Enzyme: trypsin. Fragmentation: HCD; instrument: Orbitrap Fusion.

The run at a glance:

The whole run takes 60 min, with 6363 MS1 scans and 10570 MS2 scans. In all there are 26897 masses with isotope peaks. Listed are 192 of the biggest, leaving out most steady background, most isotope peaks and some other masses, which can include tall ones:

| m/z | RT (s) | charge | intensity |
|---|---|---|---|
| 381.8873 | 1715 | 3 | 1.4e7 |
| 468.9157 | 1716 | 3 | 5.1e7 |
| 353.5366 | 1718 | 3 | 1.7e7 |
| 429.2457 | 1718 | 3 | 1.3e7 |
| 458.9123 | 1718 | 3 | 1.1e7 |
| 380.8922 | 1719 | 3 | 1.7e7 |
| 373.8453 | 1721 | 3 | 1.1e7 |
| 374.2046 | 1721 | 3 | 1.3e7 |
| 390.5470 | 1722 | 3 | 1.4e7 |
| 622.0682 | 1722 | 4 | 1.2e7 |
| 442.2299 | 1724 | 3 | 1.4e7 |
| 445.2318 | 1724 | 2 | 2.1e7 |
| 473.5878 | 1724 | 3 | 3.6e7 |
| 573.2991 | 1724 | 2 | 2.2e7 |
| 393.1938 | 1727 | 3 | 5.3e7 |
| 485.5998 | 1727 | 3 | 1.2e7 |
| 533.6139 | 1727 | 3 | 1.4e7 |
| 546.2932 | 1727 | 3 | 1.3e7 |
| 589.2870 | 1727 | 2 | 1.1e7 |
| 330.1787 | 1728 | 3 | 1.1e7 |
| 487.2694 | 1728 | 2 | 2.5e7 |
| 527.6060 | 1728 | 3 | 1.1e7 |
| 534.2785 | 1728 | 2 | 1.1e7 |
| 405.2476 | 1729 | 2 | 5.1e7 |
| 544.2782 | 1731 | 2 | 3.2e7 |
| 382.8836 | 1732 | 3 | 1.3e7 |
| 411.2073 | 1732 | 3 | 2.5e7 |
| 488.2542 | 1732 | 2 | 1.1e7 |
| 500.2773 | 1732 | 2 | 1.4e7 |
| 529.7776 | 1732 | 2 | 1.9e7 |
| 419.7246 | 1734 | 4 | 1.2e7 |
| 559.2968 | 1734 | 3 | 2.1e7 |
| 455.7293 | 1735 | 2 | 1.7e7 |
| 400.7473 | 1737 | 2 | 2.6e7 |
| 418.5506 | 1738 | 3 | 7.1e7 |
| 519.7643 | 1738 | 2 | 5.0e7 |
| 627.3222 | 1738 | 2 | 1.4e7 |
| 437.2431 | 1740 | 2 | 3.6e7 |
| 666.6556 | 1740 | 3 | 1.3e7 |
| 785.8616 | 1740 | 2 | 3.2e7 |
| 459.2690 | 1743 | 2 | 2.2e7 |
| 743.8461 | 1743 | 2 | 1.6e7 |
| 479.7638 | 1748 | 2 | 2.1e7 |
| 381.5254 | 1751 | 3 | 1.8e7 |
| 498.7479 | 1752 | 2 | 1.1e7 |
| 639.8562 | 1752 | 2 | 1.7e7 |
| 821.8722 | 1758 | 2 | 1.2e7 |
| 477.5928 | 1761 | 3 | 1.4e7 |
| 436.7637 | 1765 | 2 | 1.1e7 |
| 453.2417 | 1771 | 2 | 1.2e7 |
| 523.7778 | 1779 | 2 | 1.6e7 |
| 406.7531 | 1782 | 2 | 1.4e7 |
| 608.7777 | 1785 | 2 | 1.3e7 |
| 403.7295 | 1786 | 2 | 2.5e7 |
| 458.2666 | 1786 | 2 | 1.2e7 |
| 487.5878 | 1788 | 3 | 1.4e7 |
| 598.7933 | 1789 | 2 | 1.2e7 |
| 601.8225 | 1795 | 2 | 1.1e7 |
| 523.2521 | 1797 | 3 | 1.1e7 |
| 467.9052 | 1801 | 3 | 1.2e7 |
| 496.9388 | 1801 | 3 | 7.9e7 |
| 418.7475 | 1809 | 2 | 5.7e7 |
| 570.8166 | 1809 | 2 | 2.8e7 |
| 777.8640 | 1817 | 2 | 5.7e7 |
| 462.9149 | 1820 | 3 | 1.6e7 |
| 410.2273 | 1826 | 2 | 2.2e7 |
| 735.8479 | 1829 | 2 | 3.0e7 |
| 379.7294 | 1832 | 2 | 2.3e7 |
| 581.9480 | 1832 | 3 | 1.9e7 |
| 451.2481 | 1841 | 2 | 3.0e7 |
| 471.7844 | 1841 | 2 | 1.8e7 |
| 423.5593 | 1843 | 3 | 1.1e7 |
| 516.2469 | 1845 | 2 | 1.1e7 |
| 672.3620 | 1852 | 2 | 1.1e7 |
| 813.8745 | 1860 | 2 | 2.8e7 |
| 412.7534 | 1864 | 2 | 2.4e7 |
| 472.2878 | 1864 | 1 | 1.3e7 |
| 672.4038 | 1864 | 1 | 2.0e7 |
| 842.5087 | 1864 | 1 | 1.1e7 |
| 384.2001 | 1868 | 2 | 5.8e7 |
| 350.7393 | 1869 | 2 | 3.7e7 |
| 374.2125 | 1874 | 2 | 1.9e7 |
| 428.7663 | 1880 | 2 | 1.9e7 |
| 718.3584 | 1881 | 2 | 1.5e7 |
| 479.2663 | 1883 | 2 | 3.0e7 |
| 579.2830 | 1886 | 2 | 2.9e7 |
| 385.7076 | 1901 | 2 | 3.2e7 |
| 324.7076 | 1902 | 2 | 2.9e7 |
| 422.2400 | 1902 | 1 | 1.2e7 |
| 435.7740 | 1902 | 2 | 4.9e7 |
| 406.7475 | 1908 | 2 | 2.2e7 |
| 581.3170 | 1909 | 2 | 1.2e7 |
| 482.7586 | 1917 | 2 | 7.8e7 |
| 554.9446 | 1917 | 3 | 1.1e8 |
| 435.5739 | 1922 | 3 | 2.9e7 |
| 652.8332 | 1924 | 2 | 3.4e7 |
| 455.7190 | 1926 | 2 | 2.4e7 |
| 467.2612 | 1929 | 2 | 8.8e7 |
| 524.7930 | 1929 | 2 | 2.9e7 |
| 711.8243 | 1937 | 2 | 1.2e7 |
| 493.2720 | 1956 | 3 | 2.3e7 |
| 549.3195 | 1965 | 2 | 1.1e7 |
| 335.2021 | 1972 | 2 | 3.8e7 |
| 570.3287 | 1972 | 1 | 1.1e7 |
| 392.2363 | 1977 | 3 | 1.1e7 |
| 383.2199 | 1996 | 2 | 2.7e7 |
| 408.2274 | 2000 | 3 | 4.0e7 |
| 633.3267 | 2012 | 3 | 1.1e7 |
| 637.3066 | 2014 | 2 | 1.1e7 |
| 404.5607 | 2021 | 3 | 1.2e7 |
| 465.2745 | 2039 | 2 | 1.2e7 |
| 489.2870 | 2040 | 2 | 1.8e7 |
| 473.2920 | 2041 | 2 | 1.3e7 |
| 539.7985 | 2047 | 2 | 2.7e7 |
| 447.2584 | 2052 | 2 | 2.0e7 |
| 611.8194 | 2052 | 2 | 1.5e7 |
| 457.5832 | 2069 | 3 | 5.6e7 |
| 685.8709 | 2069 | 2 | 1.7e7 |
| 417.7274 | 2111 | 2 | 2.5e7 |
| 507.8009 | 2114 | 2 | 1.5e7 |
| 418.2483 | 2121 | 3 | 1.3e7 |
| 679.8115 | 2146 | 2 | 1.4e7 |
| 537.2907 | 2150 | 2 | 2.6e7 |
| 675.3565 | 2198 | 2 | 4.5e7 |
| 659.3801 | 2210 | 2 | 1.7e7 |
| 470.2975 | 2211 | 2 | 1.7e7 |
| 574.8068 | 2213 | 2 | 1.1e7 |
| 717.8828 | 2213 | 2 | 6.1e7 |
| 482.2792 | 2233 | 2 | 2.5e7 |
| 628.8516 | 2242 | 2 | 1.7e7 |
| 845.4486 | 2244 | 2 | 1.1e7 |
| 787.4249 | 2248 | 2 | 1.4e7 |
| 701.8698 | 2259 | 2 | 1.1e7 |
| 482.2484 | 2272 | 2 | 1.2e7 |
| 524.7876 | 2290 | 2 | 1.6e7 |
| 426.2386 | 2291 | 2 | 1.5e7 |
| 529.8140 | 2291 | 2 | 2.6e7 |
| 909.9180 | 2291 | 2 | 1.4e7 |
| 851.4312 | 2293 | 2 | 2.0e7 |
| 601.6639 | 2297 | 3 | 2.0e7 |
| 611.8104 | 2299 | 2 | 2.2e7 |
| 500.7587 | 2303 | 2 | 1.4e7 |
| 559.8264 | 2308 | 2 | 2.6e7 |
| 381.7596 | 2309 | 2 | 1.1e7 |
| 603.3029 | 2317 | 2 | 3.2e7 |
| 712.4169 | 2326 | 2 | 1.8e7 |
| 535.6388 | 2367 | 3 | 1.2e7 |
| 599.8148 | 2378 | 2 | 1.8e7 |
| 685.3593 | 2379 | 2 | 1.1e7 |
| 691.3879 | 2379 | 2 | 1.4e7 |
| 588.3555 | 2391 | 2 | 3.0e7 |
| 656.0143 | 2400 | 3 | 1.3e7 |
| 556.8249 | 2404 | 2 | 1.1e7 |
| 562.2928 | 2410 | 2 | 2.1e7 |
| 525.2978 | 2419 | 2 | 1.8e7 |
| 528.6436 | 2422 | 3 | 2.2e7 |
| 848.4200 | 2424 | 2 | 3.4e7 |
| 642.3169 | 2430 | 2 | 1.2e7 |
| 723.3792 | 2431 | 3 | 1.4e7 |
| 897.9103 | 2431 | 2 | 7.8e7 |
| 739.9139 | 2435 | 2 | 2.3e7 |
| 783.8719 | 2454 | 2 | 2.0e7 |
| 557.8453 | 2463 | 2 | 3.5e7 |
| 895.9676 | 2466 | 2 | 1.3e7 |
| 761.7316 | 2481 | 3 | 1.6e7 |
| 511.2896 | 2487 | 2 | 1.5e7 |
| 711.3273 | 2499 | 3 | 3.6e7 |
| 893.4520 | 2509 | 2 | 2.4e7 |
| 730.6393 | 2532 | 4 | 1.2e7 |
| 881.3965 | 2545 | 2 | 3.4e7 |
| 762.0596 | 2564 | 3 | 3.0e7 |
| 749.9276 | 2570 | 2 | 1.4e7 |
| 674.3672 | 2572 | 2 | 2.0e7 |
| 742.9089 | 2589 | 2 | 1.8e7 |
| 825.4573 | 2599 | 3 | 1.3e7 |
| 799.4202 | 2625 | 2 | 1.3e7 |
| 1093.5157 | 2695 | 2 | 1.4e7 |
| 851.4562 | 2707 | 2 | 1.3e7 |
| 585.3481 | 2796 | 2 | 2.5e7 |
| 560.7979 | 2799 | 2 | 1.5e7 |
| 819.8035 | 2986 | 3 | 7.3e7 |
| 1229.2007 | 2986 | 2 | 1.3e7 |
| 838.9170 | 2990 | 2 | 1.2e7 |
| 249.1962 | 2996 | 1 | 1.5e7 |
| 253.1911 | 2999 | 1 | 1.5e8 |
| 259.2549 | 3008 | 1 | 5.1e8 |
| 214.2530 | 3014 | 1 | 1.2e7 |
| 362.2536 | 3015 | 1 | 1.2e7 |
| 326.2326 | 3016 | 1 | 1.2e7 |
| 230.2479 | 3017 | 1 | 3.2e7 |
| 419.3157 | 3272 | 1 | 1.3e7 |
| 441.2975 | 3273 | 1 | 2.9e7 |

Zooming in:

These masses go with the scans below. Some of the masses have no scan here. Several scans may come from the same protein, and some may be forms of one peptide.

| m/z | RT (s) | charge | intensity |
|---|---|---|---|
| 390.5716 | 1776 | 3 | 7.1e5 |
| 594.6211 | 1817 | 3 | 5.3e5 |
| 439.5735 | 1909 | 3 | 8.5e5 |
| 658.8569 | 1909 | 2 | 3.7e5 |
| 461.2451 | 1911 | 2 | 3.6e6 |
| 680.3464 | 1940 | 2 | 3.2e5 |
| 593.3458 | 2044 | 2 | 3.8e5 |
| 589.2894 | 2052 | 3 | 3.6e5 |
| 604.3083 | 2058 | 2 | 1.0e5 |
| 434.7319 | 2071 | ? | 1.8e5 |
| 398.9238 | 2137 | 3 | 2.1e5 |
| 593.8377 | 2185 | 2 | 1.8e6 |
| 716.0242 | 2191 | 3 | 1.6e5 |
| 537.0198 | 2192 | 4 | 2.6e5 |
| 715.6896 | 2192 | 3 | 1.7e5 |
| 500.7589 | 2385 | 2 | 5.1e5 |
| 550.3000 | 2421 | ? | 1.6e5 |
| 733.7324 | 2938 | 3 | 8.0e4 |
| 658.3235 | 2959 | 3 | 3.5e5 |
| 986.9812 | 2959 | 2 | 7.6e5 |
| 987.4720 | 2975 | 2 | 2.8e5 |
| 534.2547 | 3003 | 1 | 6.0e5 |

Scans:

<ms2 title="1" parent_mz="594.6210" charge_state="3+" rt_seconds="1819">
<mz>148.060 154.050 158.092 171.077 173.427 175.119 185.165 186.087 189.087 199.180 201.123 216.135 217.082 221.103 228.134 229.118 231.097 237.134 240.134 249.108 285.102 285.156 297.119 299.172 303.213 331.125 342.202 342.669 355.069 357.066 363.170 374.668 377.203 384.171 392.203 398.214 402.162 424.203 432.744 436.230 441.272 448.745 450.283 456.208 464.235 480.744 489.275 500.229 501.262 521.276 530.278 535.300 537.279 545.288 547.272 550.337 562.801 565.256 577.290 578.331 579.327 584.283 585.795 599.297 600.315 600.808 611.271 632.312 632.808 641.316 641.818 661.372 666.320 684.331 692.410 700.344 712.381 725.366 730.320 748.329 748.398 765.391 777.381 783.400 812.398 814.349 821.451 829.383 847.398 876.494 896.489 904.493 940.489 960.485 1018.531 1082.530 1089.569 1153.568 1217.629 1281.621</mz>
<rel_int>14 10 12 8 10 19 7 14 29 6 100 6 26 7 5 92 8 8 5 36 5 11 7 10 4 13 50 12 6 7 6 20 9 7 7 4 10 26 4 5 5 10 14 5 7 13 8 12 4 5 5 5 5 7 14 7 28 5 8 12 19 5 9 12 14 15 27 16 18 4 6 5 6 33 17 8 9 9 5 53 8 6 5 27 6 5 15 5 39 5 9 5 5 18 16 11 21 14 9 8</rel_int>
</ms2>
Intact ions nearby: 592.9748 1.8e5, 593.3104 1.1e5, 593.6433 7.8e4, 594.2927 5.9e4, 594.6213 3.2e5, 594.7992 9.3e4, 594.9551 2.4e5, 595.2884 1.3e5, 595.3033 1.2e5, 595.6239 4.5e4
Peak identities: 175.12 is y1 +R; 303.21 is y2 +K; 450.28 is y3 +F; 579.33 is y4 +E; 692.41 is y5 +L; 821.45 is y6 +E; 1082.53 is y8 +NM(ox); 1153.57 is y9 +A; 577.29 is y9++; 1281.62 is y10 +Q; 641.32 is y10++; 217.08 is b2 +SE; 331.13 is b3 +N; 402.16 is b4 +A; 158.09 is y1-NH3; 904.49 is y7-CH4SO; 1018.53 is y8-CH4SO; 1089.57 is y9-CH4SO; 545.29 is y9-CH4SO++; 1217.63 is y10-CH4SO; 632.31 is y10-H2O++; 632.81 is y10-NH3++; 189.09 is a2; 285.16 is NAV internal; 299.17 is AVQ internal; 641.82 is y10++ 13C
Call: SENAVQANM(ox)ELEFKR (prob. 99%)

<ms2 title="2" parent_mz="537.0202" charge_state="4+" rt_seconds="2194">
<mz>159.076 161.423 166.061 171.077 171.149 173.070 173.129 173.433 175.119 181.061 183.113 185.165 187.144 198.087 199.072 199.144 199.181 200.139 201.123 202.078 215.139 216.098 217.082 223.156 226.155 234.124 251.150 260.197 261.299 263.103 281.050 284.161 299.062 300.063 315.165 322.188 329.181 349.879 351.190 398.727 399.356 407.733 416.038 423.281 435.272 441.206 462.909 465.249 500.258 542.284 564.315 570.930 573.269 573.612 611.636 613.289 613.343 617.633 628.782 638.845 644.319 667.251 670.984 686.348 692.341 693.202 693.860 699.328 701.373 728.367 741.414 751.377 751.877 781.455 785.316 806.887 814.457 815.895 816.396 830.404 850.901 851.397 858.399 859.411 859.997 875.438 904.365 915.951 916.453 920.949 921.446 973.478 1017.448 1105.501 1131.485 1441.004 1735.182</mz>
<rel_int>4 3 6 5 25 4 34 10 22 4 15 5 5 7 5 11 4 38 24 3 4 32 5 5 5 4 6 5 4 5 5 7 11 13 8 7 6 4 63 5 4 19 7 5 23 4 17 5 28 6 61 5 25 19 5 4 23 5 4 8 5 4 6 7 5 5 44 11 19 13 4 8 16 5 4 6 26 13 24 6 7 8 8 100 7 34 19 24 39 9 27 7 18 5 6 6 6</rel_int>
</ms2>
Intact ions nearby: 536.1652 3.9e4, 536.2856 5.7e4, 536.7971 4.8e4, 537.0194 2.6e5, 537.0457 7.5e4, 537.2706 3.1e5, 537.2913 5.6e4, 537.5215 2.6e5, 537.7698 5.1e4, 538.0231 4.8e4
Peak identities: 175.12 is y1 +R; 322.19 is y2 +F; 435.27 is y3 +L; 564.32 is y4 +E; 701.37 is y5 +H; 351.19 is y5++; 814.46 is y6 +L; 407.73 is y6++; 465.25 is y7++ +D; 693.86 is y11++; 462.91 is y11+++; 751.38 is y12++ +D; 815.90 is y13++ +E; 859.41 is y14++ +S; 915.95 is y15++ +L; 201.12 is b2 +VT; 315.17 is b3 +N; 644.32 is b6 +LSE; 570.93 is b15+++; 398.73 is y6-H2O++; 806.89 is y13-H2O++; 850.90 is y14-NH3++; 183.11 is b2-H2O; 173.13 is a2; 198.09 is TN-H2O internal; 199.07 is SE-H2O internal; 216.10 is TN internal; 217.08 is SE internal; 223.16 is LH-CO internal; 251.15 is LH internal; 329.18 is TNL internal; 816.40 is y13++ 13C; 851.40 is y14-NH3++ 13C; 916.45 is y15++ 13C
Call: VTNLSEDTREADLHELFR (prob. 99%)

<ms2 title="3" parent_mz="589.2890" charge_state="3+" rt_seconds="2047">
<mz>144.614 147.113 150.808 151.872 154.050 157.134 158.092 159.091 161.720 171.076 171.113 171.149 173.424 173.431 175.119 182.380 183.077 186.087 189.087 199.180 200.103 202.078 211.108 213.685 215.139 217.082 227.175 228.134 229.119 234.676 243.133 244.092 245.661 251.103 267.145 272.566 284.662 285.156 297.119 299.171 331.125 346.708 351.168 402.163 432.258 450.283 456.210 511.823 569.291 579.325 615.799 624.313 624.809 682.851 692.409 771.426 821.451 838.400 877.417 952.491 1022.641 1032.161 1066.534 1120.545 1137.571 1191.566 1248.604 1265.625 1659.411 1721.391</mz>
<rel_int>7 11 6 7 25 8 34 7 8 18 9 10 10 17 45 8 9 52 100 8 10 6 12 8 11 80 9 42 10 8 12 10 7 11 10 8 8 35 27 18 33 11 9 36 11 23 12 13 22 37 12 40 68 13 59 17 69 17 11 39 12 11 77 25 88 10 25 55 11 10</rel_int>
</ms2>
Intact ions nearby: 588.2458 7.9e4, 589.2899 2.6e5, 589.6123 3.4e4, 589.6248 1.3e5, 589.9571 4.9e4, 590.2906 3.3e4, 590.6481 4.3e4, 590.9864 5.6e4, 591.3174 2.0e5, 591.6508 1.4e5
Against scan 1, the neutral mass is about 16.00 Da lighter. Recurring here: scan 1's b2, b3, b4, y1, y3, y4, y5 and y6. Moved by the same mass, divided by the ion's charge: scan 1's y8 to 1066.53, y9 to 1137.57, y9++ to 569.29, y10 to 1265.63.
Peak identities: 175.12 is y1 +R; 450.28 is y3 +FK; 579.33 is y4 +E; 692.41 is y5 +L; 346.71 is y5++; 821.45 is y6 +E; 952.49 is y7 +M; 1066.53 is y8 +N; 1137.57 is y9 +A; 569.29 is y9++; 1265.63 is y10 +Q; 682.85 is y11++ +V; 217.08 is b2 +SE; 331.13 is b3 +N; 402.16 is b4 +A; 158.09 is y1-NH3; 1120.55 is y9-NH3; 1248.60 is y10-NH3; 624.31 is y10-H2O++; 624.81 is y10-NH3++; 189.09 is a2; 171.11 is AV internal; 186.09 is NA internal; 200.10 is QA internal; 215.14 is EL-CO internal; 228.13 is VQ internal; 243.13 is EL internal; 244.09 is EN internal; 285.16 is NAV internal; 299.17 is AVQ internal
Call: SENAVQANMELEFKR (prob. 99%)

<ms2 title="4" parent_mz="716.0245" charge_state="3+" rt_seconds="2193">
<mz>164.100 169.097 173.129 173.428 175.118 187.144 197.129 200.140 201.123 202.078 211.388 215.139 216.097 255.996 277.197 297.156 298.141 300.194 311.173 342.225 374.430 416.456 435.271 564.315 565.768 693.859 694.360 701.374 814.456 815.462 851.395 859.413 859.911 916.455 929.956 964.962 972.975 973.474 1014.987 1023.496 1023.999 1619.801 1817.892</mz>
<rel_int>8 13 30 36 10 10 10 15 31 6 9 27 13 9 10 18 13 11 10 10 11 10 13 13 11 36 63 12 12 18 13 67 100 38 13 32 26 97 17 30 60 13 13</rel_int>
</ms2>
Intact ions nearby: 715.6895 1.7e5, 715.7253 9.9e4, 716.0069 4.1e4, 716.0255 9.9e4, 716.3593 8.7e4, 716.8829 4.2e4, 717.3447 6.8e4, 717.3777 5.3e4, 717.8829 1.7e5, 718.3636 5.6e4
Peak identities: 175.12 is y1 +R; 435.27 is y3 +LF; 564.32 is y4 +E; 701.37 is y5 +H; 814.46 is y6 +L; 693.86 is y11++; 859.41 is y14++ +SED; 972.98 is y16++ +NL; 1023.50 is y17++ +T; 201.12 is b2 +VT; 1014.99 is y17-NH3++; 297.16 is b3-H2O; 298.14 is b3-NH3; 173.13 is a2; 694.36 is y11++ 13C; 815.46 is y6 13C; 859.91 is y14++ 13C; 973.47 is y16++ 13C; 1024.00 is y17++ 13C
Call: VTNLSEDTREADLHELFR at M+1 (prob. 99%)

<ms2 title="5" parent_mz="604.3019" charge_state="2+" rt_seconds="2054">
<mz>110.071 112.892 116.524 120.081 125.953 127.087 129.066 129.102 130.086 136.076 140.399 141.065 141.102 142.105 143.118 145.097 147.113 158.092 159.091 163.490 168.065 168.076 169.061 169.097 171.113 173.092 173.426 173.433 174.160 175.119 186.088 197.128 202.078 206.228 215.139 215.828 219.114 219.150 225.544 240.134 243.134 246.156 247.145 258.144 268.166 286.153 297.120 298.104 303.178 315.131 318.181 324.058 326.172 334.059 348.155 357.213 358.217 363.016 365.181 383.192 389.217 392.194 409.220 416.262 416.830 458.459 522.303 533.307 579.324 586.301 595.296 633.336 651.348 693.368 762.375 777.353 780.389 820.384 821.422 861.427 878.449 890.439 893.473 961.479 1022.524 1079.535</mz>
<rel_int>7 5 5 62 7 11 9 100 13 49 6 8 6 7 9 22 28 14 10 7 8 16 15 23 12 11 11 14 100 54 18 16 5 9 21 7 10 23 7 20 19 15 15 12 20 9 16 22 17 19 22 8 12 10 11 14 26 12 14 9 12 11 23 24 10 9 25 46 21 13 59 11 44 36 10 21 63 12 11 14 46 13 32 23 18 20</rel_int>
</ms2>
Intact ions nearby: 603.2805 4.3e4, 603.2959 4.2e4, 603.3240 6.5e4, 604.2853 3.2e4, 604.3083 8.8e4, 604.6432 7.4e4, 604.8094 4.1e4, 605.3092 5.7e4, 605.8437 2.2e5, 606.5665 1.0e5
Peak identities: 175.12 is y1 +R; 246.16 is y2 +A; 409.22 is y3 +Y; 522.30 is y4 +I; 651.35 is y5 +E; 780.39 is y6 +E; 893.47 is y7 +L; 1022.52 is y8 +E; 1079.54 is y9 +G; 186.09 is b2 +QG; 315.13 is b3 +E; 392.19 is y3-NH3; 633.34 is y5-H2O; 762.38 is y6-H2O; 168.08 is b2-H2O; 169.06 is b2-NH3; 297.12 is b3-H2O; 298.10 is b3-NH3; 158.09 is a2; 595.30 is precursor-H2O++; 136.08 is immonium Y
Call: QGELEEIYAR (prob. 99%)

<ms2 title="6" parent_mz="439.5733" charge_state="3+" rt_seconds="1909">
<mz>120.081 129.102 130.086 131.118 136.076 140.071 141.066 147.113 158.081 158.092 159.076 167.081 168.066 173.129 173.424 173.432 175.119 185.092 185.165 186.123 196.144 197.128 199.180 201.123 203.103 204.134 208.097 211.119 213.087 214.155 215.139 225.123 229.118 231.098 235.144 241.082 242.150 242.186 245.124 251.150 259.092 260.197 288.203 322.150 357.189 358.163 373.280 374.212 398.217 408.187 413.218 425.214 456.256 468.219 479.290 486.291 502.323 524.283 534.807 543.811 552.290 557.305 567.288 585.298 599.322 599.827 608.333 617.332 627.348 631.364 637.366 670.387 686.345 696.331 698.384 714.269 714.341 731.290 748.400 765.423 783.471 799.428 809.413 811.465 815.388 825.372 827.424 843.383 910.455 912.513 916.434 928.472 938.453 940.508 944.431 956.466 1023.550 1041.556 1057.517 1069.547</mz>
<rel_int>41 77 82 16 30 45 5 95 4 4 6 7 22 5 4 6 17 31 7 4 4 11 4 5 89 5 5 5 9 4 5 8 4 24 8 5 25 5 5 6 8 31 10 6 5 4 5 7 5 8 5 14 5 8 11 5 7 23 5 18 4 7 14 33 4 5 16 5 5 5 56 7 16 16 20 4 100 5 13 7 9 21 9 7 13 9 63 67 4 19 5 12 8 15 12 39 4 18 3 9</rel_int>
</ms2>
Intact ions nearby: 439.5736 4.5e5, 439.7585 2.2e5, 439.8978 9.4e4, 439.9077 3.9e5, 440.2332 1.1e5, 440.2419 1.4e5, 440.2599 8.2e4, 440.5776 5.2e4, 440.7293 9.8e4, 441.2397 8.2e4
Peak identities: 147.11 is y1 +K; 260.20 is y2 +I; 373.28 is y3 +L; 502.32 is y4 +E; 631.36 is y5 +E; 479.29 is y8++ +ARV; 543.81 is y9++ +E; 608.33 is y10++ +E; 231.10 is b2 +TE; 686.35 is b6; 815.39 is b7 +E; 944.43 is b8 +E; 1057.52 is b9 +L; 129.10 is y1-H2O; 130.09 is y1-NH3; 242.19 is y2-H2O; 534.81 is y9-H2O++; 599.32 is y10-H2O++; 213.09 is b2-H2O; 203.10 is a2; 916.43 is a8; 357.19 is EAR internal; 358.16 is VEE internal; 456.26 is EARV internal; 599.83 is y10-H2O++ 13C
Call: TEEARVEELIK (prob. 98%)

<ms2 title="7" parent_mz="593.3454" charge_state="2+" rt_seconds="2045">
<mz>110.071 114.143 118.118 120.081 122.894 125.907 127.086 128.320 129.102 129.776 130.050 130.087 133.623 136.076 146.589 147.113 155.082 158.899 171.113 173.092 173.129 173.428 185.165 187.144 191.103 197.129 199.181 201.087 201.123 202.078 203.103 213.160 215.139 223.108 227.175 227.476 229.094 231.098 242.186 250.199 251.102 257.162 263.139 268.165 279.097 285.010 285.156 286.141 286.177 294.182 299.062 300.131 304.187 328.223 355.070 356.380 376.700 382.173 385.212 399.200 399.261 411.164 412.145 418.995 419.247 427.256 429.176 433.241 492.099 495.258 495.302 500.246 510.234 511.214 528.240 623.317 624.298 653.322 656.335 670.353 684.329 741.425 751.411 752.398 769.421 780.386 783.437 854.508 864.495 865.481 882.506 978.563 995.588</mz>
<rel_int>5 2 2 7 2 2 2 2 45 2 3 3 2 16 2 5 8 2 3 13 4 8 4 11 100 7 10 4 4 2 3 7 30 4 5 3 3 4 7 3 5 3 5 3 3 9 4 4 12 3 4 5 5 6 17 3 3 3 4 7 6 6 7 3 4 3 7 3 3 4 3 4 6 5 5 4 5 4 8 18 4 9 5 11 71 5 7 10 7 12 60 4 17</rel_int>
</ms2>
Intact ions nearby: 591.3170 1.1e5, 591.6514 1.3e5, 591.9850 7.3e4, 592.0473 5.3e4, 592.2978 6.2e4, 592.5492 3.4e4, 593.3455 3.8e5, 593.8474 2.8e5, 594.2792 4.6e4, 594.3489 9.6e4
Peak identities: 191.10 is y2 +TA; 304.19 is y3 +L; 242.19 is b2 +IK; 670.35 is b7; 769.42 is b8 +V; 385.21 is b8++; 882.51 is b9 +L; 995.59 is b10 +L; 173.09 is y2-H2O; 286.18 is y3-H2O; 399.26 is y4-H2O; 653.32 is b7-NH3; 751.41 is b8-H2O; 752.40 is b8-NH3; 376.70 is b8-NH3++; 864.50 is b9-H2O; 865.48 is b9-NH3; 433.24 is b9-NH3++; 978.56 is b10-NH3; 741.43 is a8; 854.51 is a9; 171.11 is AV internal; 185.17 is VL-CO internal; 187.14 is LT-CO internal; 197.13 is LT-H2O internal; 199.18 is LL-CO internal; 213.16 is VL internal; 215.14 is LT internal; 227.18 is LL internal; 229.09 is NGG internal; 285.16 is GGAV internal; 300.13 is NGGA internal; 328.22 is LLT internal
Call: IKENGGAVLLTA (prob. 90%)

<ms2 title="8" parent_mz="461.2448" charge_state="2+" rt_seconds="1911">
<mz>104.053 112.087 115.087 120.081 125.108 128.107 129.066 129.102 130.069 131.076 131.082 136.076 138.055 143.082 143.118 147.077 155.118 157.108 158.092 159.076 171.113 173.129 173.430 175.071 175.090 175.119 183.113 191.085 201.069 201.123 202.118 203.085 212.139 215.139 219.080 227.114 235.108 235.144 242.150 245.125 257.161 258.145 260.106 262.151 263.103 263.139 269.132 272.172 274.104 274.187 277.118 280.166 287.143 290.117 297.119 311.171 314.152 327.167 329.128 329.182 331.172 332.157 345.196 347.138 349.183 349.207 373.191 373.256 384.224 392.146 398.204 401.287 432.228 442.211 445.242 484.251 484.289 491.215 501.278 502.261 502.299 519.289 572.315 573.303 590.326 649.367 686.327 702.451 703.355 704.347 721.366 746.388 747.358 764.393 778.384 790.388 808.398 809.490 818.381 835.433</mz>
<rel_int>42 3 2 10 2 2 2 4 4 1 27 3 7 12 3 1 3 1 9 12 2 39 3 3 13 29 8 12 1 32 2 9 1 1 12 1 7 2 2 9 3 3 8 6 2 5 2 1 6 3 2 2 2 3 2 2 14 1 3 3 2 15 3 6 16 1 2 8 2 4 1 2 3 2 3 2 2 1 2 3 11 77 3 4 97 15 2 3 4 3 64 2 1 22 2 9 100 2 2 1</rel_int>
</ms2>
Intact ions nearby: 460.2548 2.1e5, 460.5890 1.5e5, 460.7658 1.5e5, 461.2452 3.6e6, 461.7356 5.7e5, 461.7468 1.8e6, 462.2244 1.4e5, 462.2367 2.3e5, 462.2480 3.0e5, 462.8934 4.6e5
Peak identities: 175.12 is y1 +R; 262.15 is y2 +S; 349.18 is y3 +S; 519.29 is y5 +GL; 590.33 is y6 +A; 721.37 is y7 +M; 808.40 is y8 +S; 201.12 is b2 +IS; 573.30 is b6; 157.11 is y1-H2O; 158.09 is y1-NH3; 245.13 is y2-NH3; 331.17 is y3-H2O; 332.16 is y3-NH3; 445.24 is y4-NH3; 501.28 is y5-H2O; 502.26 is y5-NH3; 572.32 is y6-H2O; 703.36 is y7-H2O; 704.35 is y7-NH3; 790.39 is y8-H2O; 183.11 is b2-H2O; 314.15 is b3-H2O; 442.21 is b5-H2O; 173.13 is a2; 129.07 is AG internal; 143.12 is GL-CO internal; 147.08 is SS-CO internal; 171.11 is GL internal; 175.07 is SS internal; 175.09 is MA-CO internal; 191.09 is SM-CO internal; 201.07 is SM-H2O internal; 203.09 is MA internal; 219.08 is SM internal; 242.15 is AGL internal; 258.15 is GLS internal; 260.11 is MAG internal; 290.12 is SMA internal; 329.18 is AGLS internal; 347.14 is SMAG internal; 373.19 is MAGL internal; 104.05 is immonium M; 112.09 is immonium R-NH3
Call: ISMAGLSSR (prob. 99%)

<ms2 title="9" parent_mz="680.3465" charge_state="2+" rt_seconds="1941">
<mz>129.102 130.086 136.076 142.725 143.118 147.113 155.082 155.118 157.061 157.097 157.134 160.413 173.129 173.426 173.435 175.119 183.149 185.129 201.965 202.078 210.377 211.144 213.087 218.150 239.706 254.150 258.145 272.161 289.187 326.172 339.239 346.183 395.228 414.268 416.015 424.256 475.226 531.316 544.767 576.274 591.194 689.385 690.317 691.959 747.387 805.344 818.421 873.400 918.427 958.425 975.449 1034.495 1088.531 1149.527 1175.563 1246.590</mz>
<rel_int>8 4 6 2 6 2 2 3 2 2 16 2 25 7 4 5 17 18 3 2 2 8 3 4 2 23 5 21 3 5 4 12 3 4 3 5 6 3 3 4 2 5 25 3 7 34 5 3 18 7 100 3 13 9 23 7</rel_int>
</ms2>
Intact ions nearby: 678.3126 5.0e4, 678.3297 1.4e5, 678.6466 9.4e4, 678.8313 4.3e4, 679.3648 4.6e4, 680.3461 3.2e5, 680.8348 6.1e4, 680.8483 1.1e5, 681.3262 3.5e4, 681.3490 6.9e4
Peak identities: 175.12 is y1 +R; 346.18 is y3 +GN; 475.23 is y4 +E; 576.27 is y5 +T; 690.32 is y6 +N; 805.34 is y7 +D; 918.43 is y8 +L; 975.45 is y9 +G; 1088.53 is y10 +I; 544.77 is y10++; 1175.56 is y11 +S; 185.13 is b2 +LA; 272.16 is b3 +S; 958.43 is y9-NH3; 254.15 is b3-H2O; 424.26 is b5-H2O; 157.13 is a2; 258.15 is SIG internal
Call: LASIGLDNTEGNR (prob. 99%)

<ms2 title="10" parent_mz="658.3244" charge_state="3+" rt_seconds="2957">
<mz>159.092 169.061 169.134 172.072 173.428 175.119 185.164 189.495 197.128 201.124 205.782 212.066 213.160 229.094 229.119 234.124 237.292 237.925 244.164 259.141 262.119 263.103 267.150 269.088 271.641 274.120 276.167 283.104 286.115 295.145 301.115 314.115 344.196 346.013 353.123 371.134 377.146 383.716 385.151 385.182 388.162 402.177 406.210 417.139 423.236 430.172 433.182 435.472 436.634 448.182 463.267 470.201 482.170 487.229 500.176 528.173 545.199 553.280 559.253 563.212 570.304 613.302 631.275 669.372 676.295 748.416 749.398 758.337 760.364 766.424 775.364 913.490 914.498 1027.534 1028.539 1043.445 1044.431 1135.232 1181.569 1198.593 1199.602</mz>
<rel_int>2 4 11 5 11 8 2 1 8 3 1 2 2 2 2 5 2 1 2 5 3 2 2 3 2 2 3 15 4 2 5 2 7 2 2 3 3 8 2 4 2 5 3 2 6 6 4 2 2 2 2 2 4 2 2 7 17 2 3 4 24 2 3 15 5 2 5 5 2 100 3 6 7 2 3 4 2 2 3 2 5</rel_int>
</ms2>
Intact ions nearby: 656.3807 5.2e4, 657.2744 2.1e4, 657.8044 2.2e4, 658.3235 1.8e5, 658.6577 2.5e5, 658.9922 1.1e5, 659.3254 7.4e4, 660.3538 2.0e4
Peak identities: 175.12 is y1 +R; 276.17 is y2 +T; 423.24 is y3 +F; 570.30 is y4 +F; 669.37 is y5 +V; 766.42 is y6 +P; 383.72 is y6++; 913.49 is y7 +F; 1027.53 is y8 +N; 1198.59 is y10 +GN; 301.12 is b3 +EGN; 448.18 is b4 +F; 563.21 is b5 +D; 676.30 is b6 +I; 775.36 is b7 +V; 259.14 is y2-NH3; 406.21 is y3-NH3; 553.28 is y4-NH3; 748.42 is y6-H2O; 749.40 is y6-NH3; 1181.57 is y10-NH3; 169.06 is b2-H2O; 283.10 is b3-H2O; 430.17 is b4-H2O; 545.20 is b5-H2O; 758.34 is b7-NH3; 1043.45 is b10-NH3; 169.13 is PV-CO internal; 172.07 is GN internal; 185.16 is IV-CO internal; 197.13 is PV internal; 201.12 is DI-CO internal; 213.16 is IV internal; 229.09 is NN internal; 229.12 is DI internal; 234.12 is NF-CO internal; 262.12 is NF internal; 263.10 is FD internal; 267.15 is FF-CO internal; 286.12 is GNN internal; 295.15 is FF internal; 344.20 is FPV internal; 377.15 is NFD internal; 385.18 is VGNN internal; 433.18 is GNNF internal
Call: EGNFDIVGNNFPVFFTR (prob. 99%)

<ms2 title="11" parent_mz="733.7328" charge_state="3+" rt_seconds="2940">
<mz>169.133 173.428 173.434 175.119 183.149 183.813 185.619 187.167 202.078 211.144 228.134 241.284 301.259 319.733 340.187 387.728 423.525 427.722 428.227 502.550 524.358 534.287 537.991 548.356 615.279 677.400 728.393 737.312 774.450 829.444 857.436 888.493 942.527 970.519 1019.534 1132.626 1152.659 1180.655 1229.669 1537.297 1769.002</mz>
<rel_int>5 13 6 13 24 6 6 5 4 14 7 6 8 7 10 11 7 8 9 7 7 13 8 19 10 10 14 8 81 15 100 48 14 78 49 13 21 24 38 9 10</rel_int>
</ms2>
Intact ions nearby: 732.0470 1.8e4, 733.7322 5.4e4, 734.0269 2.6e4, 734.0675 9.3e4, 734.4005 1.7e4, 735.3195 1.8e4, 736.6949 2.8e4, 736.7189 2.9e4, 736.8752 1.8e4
Peak identities: 175.12 is y1 +R; 548.36 is y4 +LFI; 677.40 is y5 +E; 774.45 is y6 +P; 387.73 is y6++; 888.49 is y7 +N; 1019.53 is y8 +M; 1132.63 is y9 +L; 1229.67 is y10 +P; 728.39 is b6; 857.44 is b7 +E; 970.52 is b8 +L; 534.29 is b9++ +P; 1180.66 is b10 +L; 829.44 is a7; 942.53 is a8; 1152.66 is a10; 183.15 is LP-CO internal; 211.14 is LP internal; 340.19 is ELP internal
Call: ELRESIELPLMNPELFIR (prob. 75%); ELRESIELPLMNPELFLR (prob. 20%)
The I/L forms fit the peaks equally well.

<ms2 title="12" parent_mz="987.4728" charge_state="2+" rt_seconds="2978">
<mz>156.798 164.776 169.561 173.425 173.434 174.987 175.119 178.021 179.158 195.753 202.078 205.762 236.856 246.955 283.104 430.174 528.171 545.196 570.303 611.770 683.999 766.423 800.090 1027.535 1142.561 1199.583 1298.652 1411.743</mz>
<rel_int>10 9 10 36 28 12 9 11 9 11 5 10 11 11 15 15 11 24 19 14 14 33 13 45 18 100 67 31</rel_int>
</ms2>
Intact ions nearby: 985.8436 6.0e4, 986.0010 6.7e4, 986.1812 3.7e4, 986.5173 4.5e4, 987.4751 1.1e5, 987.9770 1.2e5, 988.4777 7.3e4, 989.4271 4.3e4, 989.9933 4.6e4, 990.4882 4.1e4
Against scan 10, this peptide measures about 0.98 Da heavier. The peaks in common include that scan's y1, y4, y6 and y8. Moved by the same mass: that scan's y10 to 1199.58.
Peak identities: 175.12 is y1 +R; 570.30 is y4 +FFT; 766.42 is y6 +PV; 1027.54 is y8 +NF; 1142.56 is y9 +N(deam); 1199.58 is y10 +G; 1298.65 is y11 +V; 1411.74 is y12 +I; 283.10 is b3-H2O; 430.17 is b4-H2O; 545.20 is b5-H2O
Call: EGNFDIVGN(deam)NFPVFFTR (prob. 98%)

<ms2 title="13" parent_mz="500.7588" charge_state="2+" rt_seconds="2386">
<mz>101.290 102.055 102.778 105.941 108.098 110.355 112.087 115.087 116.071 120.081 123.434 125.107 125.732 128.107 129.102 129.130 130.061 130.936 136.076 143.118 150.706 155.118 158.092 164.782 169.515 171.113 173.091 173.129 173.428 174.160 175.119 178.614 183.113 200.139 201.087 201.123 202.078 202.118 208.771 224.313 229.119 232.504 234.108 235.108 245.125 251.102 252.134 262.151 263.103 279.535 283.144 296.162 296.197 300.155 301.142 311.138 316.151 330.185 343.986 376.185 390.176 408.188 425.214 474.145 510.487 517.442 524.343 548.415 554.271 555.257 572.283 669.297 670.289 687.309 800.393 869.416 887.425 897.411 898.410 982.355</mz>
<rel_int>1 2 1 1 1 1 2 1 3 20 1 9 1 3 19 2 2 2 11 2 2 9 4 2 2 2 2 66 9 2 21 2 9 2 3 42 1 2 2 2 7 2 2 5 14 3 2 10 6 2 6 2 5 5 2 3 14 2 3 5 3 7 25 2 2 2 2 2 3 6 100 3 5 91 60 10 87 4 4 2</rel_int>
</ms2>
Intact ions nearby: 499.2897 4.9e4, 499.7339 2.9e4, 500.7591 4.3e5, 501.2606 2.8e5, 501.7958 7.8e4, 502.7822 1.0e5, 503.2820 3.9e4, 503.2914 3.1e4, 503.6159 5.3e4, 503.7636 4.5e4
Peak identities: 175.12 is y1 +R; 262.15 is y2 +S; 425.21 is y3 +Y; 572.28 is y4 +F; 687.31 is y5 +D; 800.39 is y6 +L; 887.43 is y7 +S; 201.12 is b2 +LS; 158.09 is y1-NH3; 245.13 is y2-NH3; 408.19 is y3-NH3; 554.27 is y4-H2O; 555.26 is y4-NH3; 669.30 is y5-H2O; 670.29 is y5-NH3; 869.42 is y7-H2O; 183.11 is b2-H2O; 296.20 is b3-H2O; 173.13 is a2; 229.12 is LD internal; 235.11 is DF-CO internal; 251.10 is YS internal; 263.10 is DF internal; 283.14 is FY-CO internal; 311.14 is FY internal; 316.15 is SLD internal; 376.19 is LDF internal; 112.09 is immonium R-NH3; 120.08 is immonium F; 136.08 is immonium Y
Call: LSLDFYSR (prob. 99%)

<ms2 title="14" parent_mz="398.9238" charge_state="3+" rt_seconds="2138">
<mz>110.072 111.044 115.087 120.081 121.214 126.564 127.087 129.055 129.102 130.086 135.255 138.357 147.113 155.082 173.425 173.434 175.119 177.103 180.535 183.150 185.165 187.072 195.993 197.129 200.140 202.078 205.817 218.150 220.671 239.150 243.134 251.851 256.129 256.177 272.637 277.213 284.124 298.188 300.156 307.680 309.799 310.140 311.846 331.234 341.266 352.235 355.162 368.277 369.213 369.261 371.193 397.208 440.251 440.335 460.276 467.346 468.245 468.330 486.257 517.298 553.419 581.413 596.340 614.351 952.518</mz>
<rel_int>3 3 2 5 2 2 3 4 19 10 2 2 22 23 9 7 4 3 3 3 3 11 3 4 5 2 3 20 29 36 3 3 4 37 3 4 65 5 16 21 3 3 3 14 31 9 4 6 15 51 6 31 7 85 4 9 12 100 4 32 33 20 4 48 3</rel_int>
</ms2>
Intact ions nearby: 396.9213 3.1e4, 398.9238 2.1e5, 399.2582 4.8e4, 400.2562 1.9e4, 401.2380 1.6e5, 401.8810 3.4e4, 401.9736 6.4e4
Peak identities: 147.11 is y1 +K; 218.15 is y2 +A; 331.23 is y3 +L; 460.28 is y4 +E; 517.30 is y5 +G; 614.35 is y6 +P; 307.68 is y6++; 256.18 is b2 +VR; 369.26 is b3 +L; 468.33 is b4 +V; 581.41 is b5 +L; 129.10 is y1-H2O; 130.09 is y1-NH3; 200.14 is y2-H2O; 596.34 is y6-H2O; 239.15 is b2-NH3; 120.08 is b2-NH3++; 352.24 is b3-NH3; 341.27 is a3; 440.34 is a4; 553.42 is a5; 127.09 is PG-CO internal; 155.08 is PG internal; 187.07 is GE internal; 243.13 is EL internal; 284.12 is PGE internal; 300.16 is GEL internal; 371.19 is GELA internal; 397.21 is LPGE internal; 468.25 is PGELA internal
Call: VRLVLPGELAK (prob. 99%)

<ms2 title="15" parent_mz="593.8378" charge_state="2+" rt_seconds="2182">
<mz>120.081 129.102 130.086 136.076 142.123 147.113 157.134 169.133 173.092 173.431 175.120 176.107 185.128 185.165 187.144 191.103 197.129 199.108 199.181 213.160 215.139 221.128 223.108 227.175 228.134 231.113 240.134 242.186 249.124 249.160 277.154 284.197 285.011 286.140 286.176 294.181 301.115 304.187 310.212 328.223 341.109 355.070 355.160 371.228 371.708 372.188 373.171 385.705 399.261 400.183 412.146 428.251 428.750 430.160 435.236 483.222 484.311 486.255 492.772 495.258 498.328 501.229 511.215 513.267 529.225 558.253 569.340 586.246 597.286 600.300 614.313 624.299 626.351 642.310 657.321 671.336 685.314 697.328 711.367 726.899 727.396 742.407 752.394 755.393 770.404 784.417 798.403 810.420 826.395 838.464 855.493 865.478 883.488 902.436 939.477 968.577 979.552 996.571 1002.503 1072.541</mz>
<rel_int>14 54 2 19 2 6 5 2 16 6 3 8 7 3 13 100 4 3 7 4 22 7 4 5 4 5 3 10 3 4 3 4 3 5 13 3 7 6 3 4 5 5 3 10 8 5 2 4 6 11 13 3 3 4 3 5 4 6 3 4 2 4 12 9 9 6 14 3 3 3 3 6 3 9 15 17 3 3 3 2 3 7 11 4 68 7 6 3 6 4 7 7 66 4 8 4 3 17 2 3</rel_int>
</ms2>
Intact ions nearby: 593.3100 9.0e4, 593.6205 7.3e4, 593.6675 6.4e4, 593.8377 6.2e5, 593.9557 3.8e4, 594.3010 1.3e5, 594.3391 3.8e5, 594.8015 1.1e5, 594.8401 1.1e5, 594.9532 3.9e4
Relative to scan 7, the neutral mass is about 0.98 Da heavier. The peaks in common include scan 7's b2, y2 and y3. Moved by the same mass, divided by the ion's charge: scan 7's b7 to 671.34, b8 to 770.40, b8++ to 385.71, b9 to 883.49, b10 to 996.57.
Peak identities: 191.10 is y2 +TA; 304.19 is y3 +L; 242.19 is b2 +IK; 371.23 is b3 +E; 486.26 is b4 +N(deam); 600.30 is b6 +GG; 671.34 is b7 +A; 770.40 is b8 +V; 385.71 is b8++; 883.49 is b9 +L; 996.57 is b10 +L; 173.09 is y2-H2O; 286.18 is y3-H2O; 399.26 is y4-H2O; 498.33 is y5-H2O; 752.39 is b8-H2O; 865.48 is b9-H2O; 979.55 is b10-NH3; 742.41 is a8; 855.49 is a9; 968.58 is a10; 185.17 is VL-CO internal; 187.14 is LT-CO internal; 197.13 is LT-H2O internal; 199.18 is LL-CO internal; 213.16 is VL internal; 215.14 is LT internal; 227.18 is LL internal; 228.13 is GAV internal; 284.20 is AVL internal; 301.12 is N(deam)GGA internal; 310.21 is LLT-H2O internal; 328.22 is LLT internal; 355.16 is KEN(deam)-H2O internal; 373.17 is KEN(deam) internal
Call: IKEN(deam)GGAVLLTA (prob. 98%)

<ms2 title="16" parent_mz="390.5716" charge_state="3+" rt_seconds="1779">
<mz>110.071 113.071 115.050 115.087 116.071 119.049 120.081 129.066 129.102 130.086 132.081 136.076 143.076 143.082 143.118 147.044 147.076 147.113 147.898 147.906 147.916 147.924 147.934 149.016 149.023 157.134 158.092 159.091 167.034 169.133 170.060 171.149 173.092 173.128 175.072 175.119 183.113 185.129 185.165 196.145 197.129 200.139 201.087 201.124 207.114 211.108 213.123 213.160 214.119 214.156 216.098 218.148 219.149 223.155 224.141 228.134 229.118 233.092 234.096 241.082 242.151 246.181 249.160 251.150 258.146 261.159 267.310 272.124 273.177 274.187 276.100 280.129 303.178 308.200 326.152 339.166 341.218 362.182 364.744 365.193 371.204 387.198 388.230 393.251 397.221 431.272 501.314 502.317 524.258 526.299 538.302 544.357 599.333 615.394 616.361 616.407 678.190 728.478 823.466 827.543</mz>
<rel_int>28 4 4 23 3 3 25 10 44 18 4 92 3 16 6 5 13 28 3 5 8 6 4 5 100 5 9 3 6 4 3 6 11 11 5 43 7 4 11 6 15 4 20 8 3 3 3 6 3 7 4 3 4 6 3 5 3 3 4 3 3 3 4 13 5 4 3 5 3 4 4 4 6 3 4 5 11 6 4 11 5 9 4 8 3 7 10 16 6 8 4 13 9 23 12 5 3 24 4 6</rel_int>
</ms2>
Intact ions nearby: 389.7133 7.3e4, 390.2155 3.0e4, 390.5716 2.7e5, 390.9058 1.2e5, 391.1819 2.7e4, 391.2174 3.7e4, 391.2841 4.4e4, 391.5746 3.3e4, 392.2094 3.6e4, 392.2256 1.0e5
Peak identities: 175.12 is y1 +R; 431.27 is y3 +QK; 544.36 is y4 +L; 615.39 is y5 +A; 308.20 is y5++; 728.48 is y6 +L; 364.74 is y6++; 827.54 is y7 +V; 143.08 is b2 +AA; 214.12 is b3 +A; 158.09 is y1-NH3; 115.09 is a2
Call: AAAEVLALQKR (prob. 99%)

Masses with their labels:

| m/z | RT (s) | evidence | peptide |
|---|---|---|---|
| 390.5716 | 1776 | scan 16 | AAAEVLALQKR |
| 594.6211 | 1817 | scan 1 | SENAVQANM(ox)ELEFKR |
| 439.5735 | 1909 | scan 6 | TEEARVEELIK |
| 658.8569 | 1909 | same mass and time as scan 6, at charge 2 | TEEARVEELIK |
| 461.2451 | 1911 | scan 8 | ISMAGLSSR |
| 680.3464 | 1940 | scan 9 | LASIGLDNTEGNR |
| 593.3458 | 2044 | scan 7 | IKENGGAVLLTA |
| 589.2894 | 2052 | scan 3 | SENAVQANMELEFKR |
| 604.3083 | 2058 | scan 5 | QGELEEIYAR |
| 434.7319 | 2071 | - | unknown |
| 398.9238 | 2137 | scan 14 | VRLVLPGELAK |
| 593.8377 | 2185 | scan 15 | IKEN(deam)GGAVLLTA |
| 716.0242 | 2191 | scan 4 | VTNLSEDTREADLHELFR at M+1 |
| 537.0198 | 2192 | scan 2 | VTNLSEDTREADLHELFR |
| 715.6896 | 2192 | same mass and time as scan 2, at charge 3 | VTNLSEDTREADLHELFR |
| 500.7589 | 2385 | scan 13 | LSLDFYSR |
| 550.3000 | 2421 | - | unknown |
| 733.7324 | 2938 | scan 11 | ELRESIELPLMNPELFIR (I or L uncertain) |
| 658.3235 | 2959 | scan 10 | EGNFDIVGNNFPVFFTR |
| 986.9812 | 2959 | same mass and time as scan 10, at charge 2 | EGNFDIVGNNFPVFFTR |
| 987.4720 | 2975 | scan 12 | EGNFDIVGN(deam)NFPVFFTR |
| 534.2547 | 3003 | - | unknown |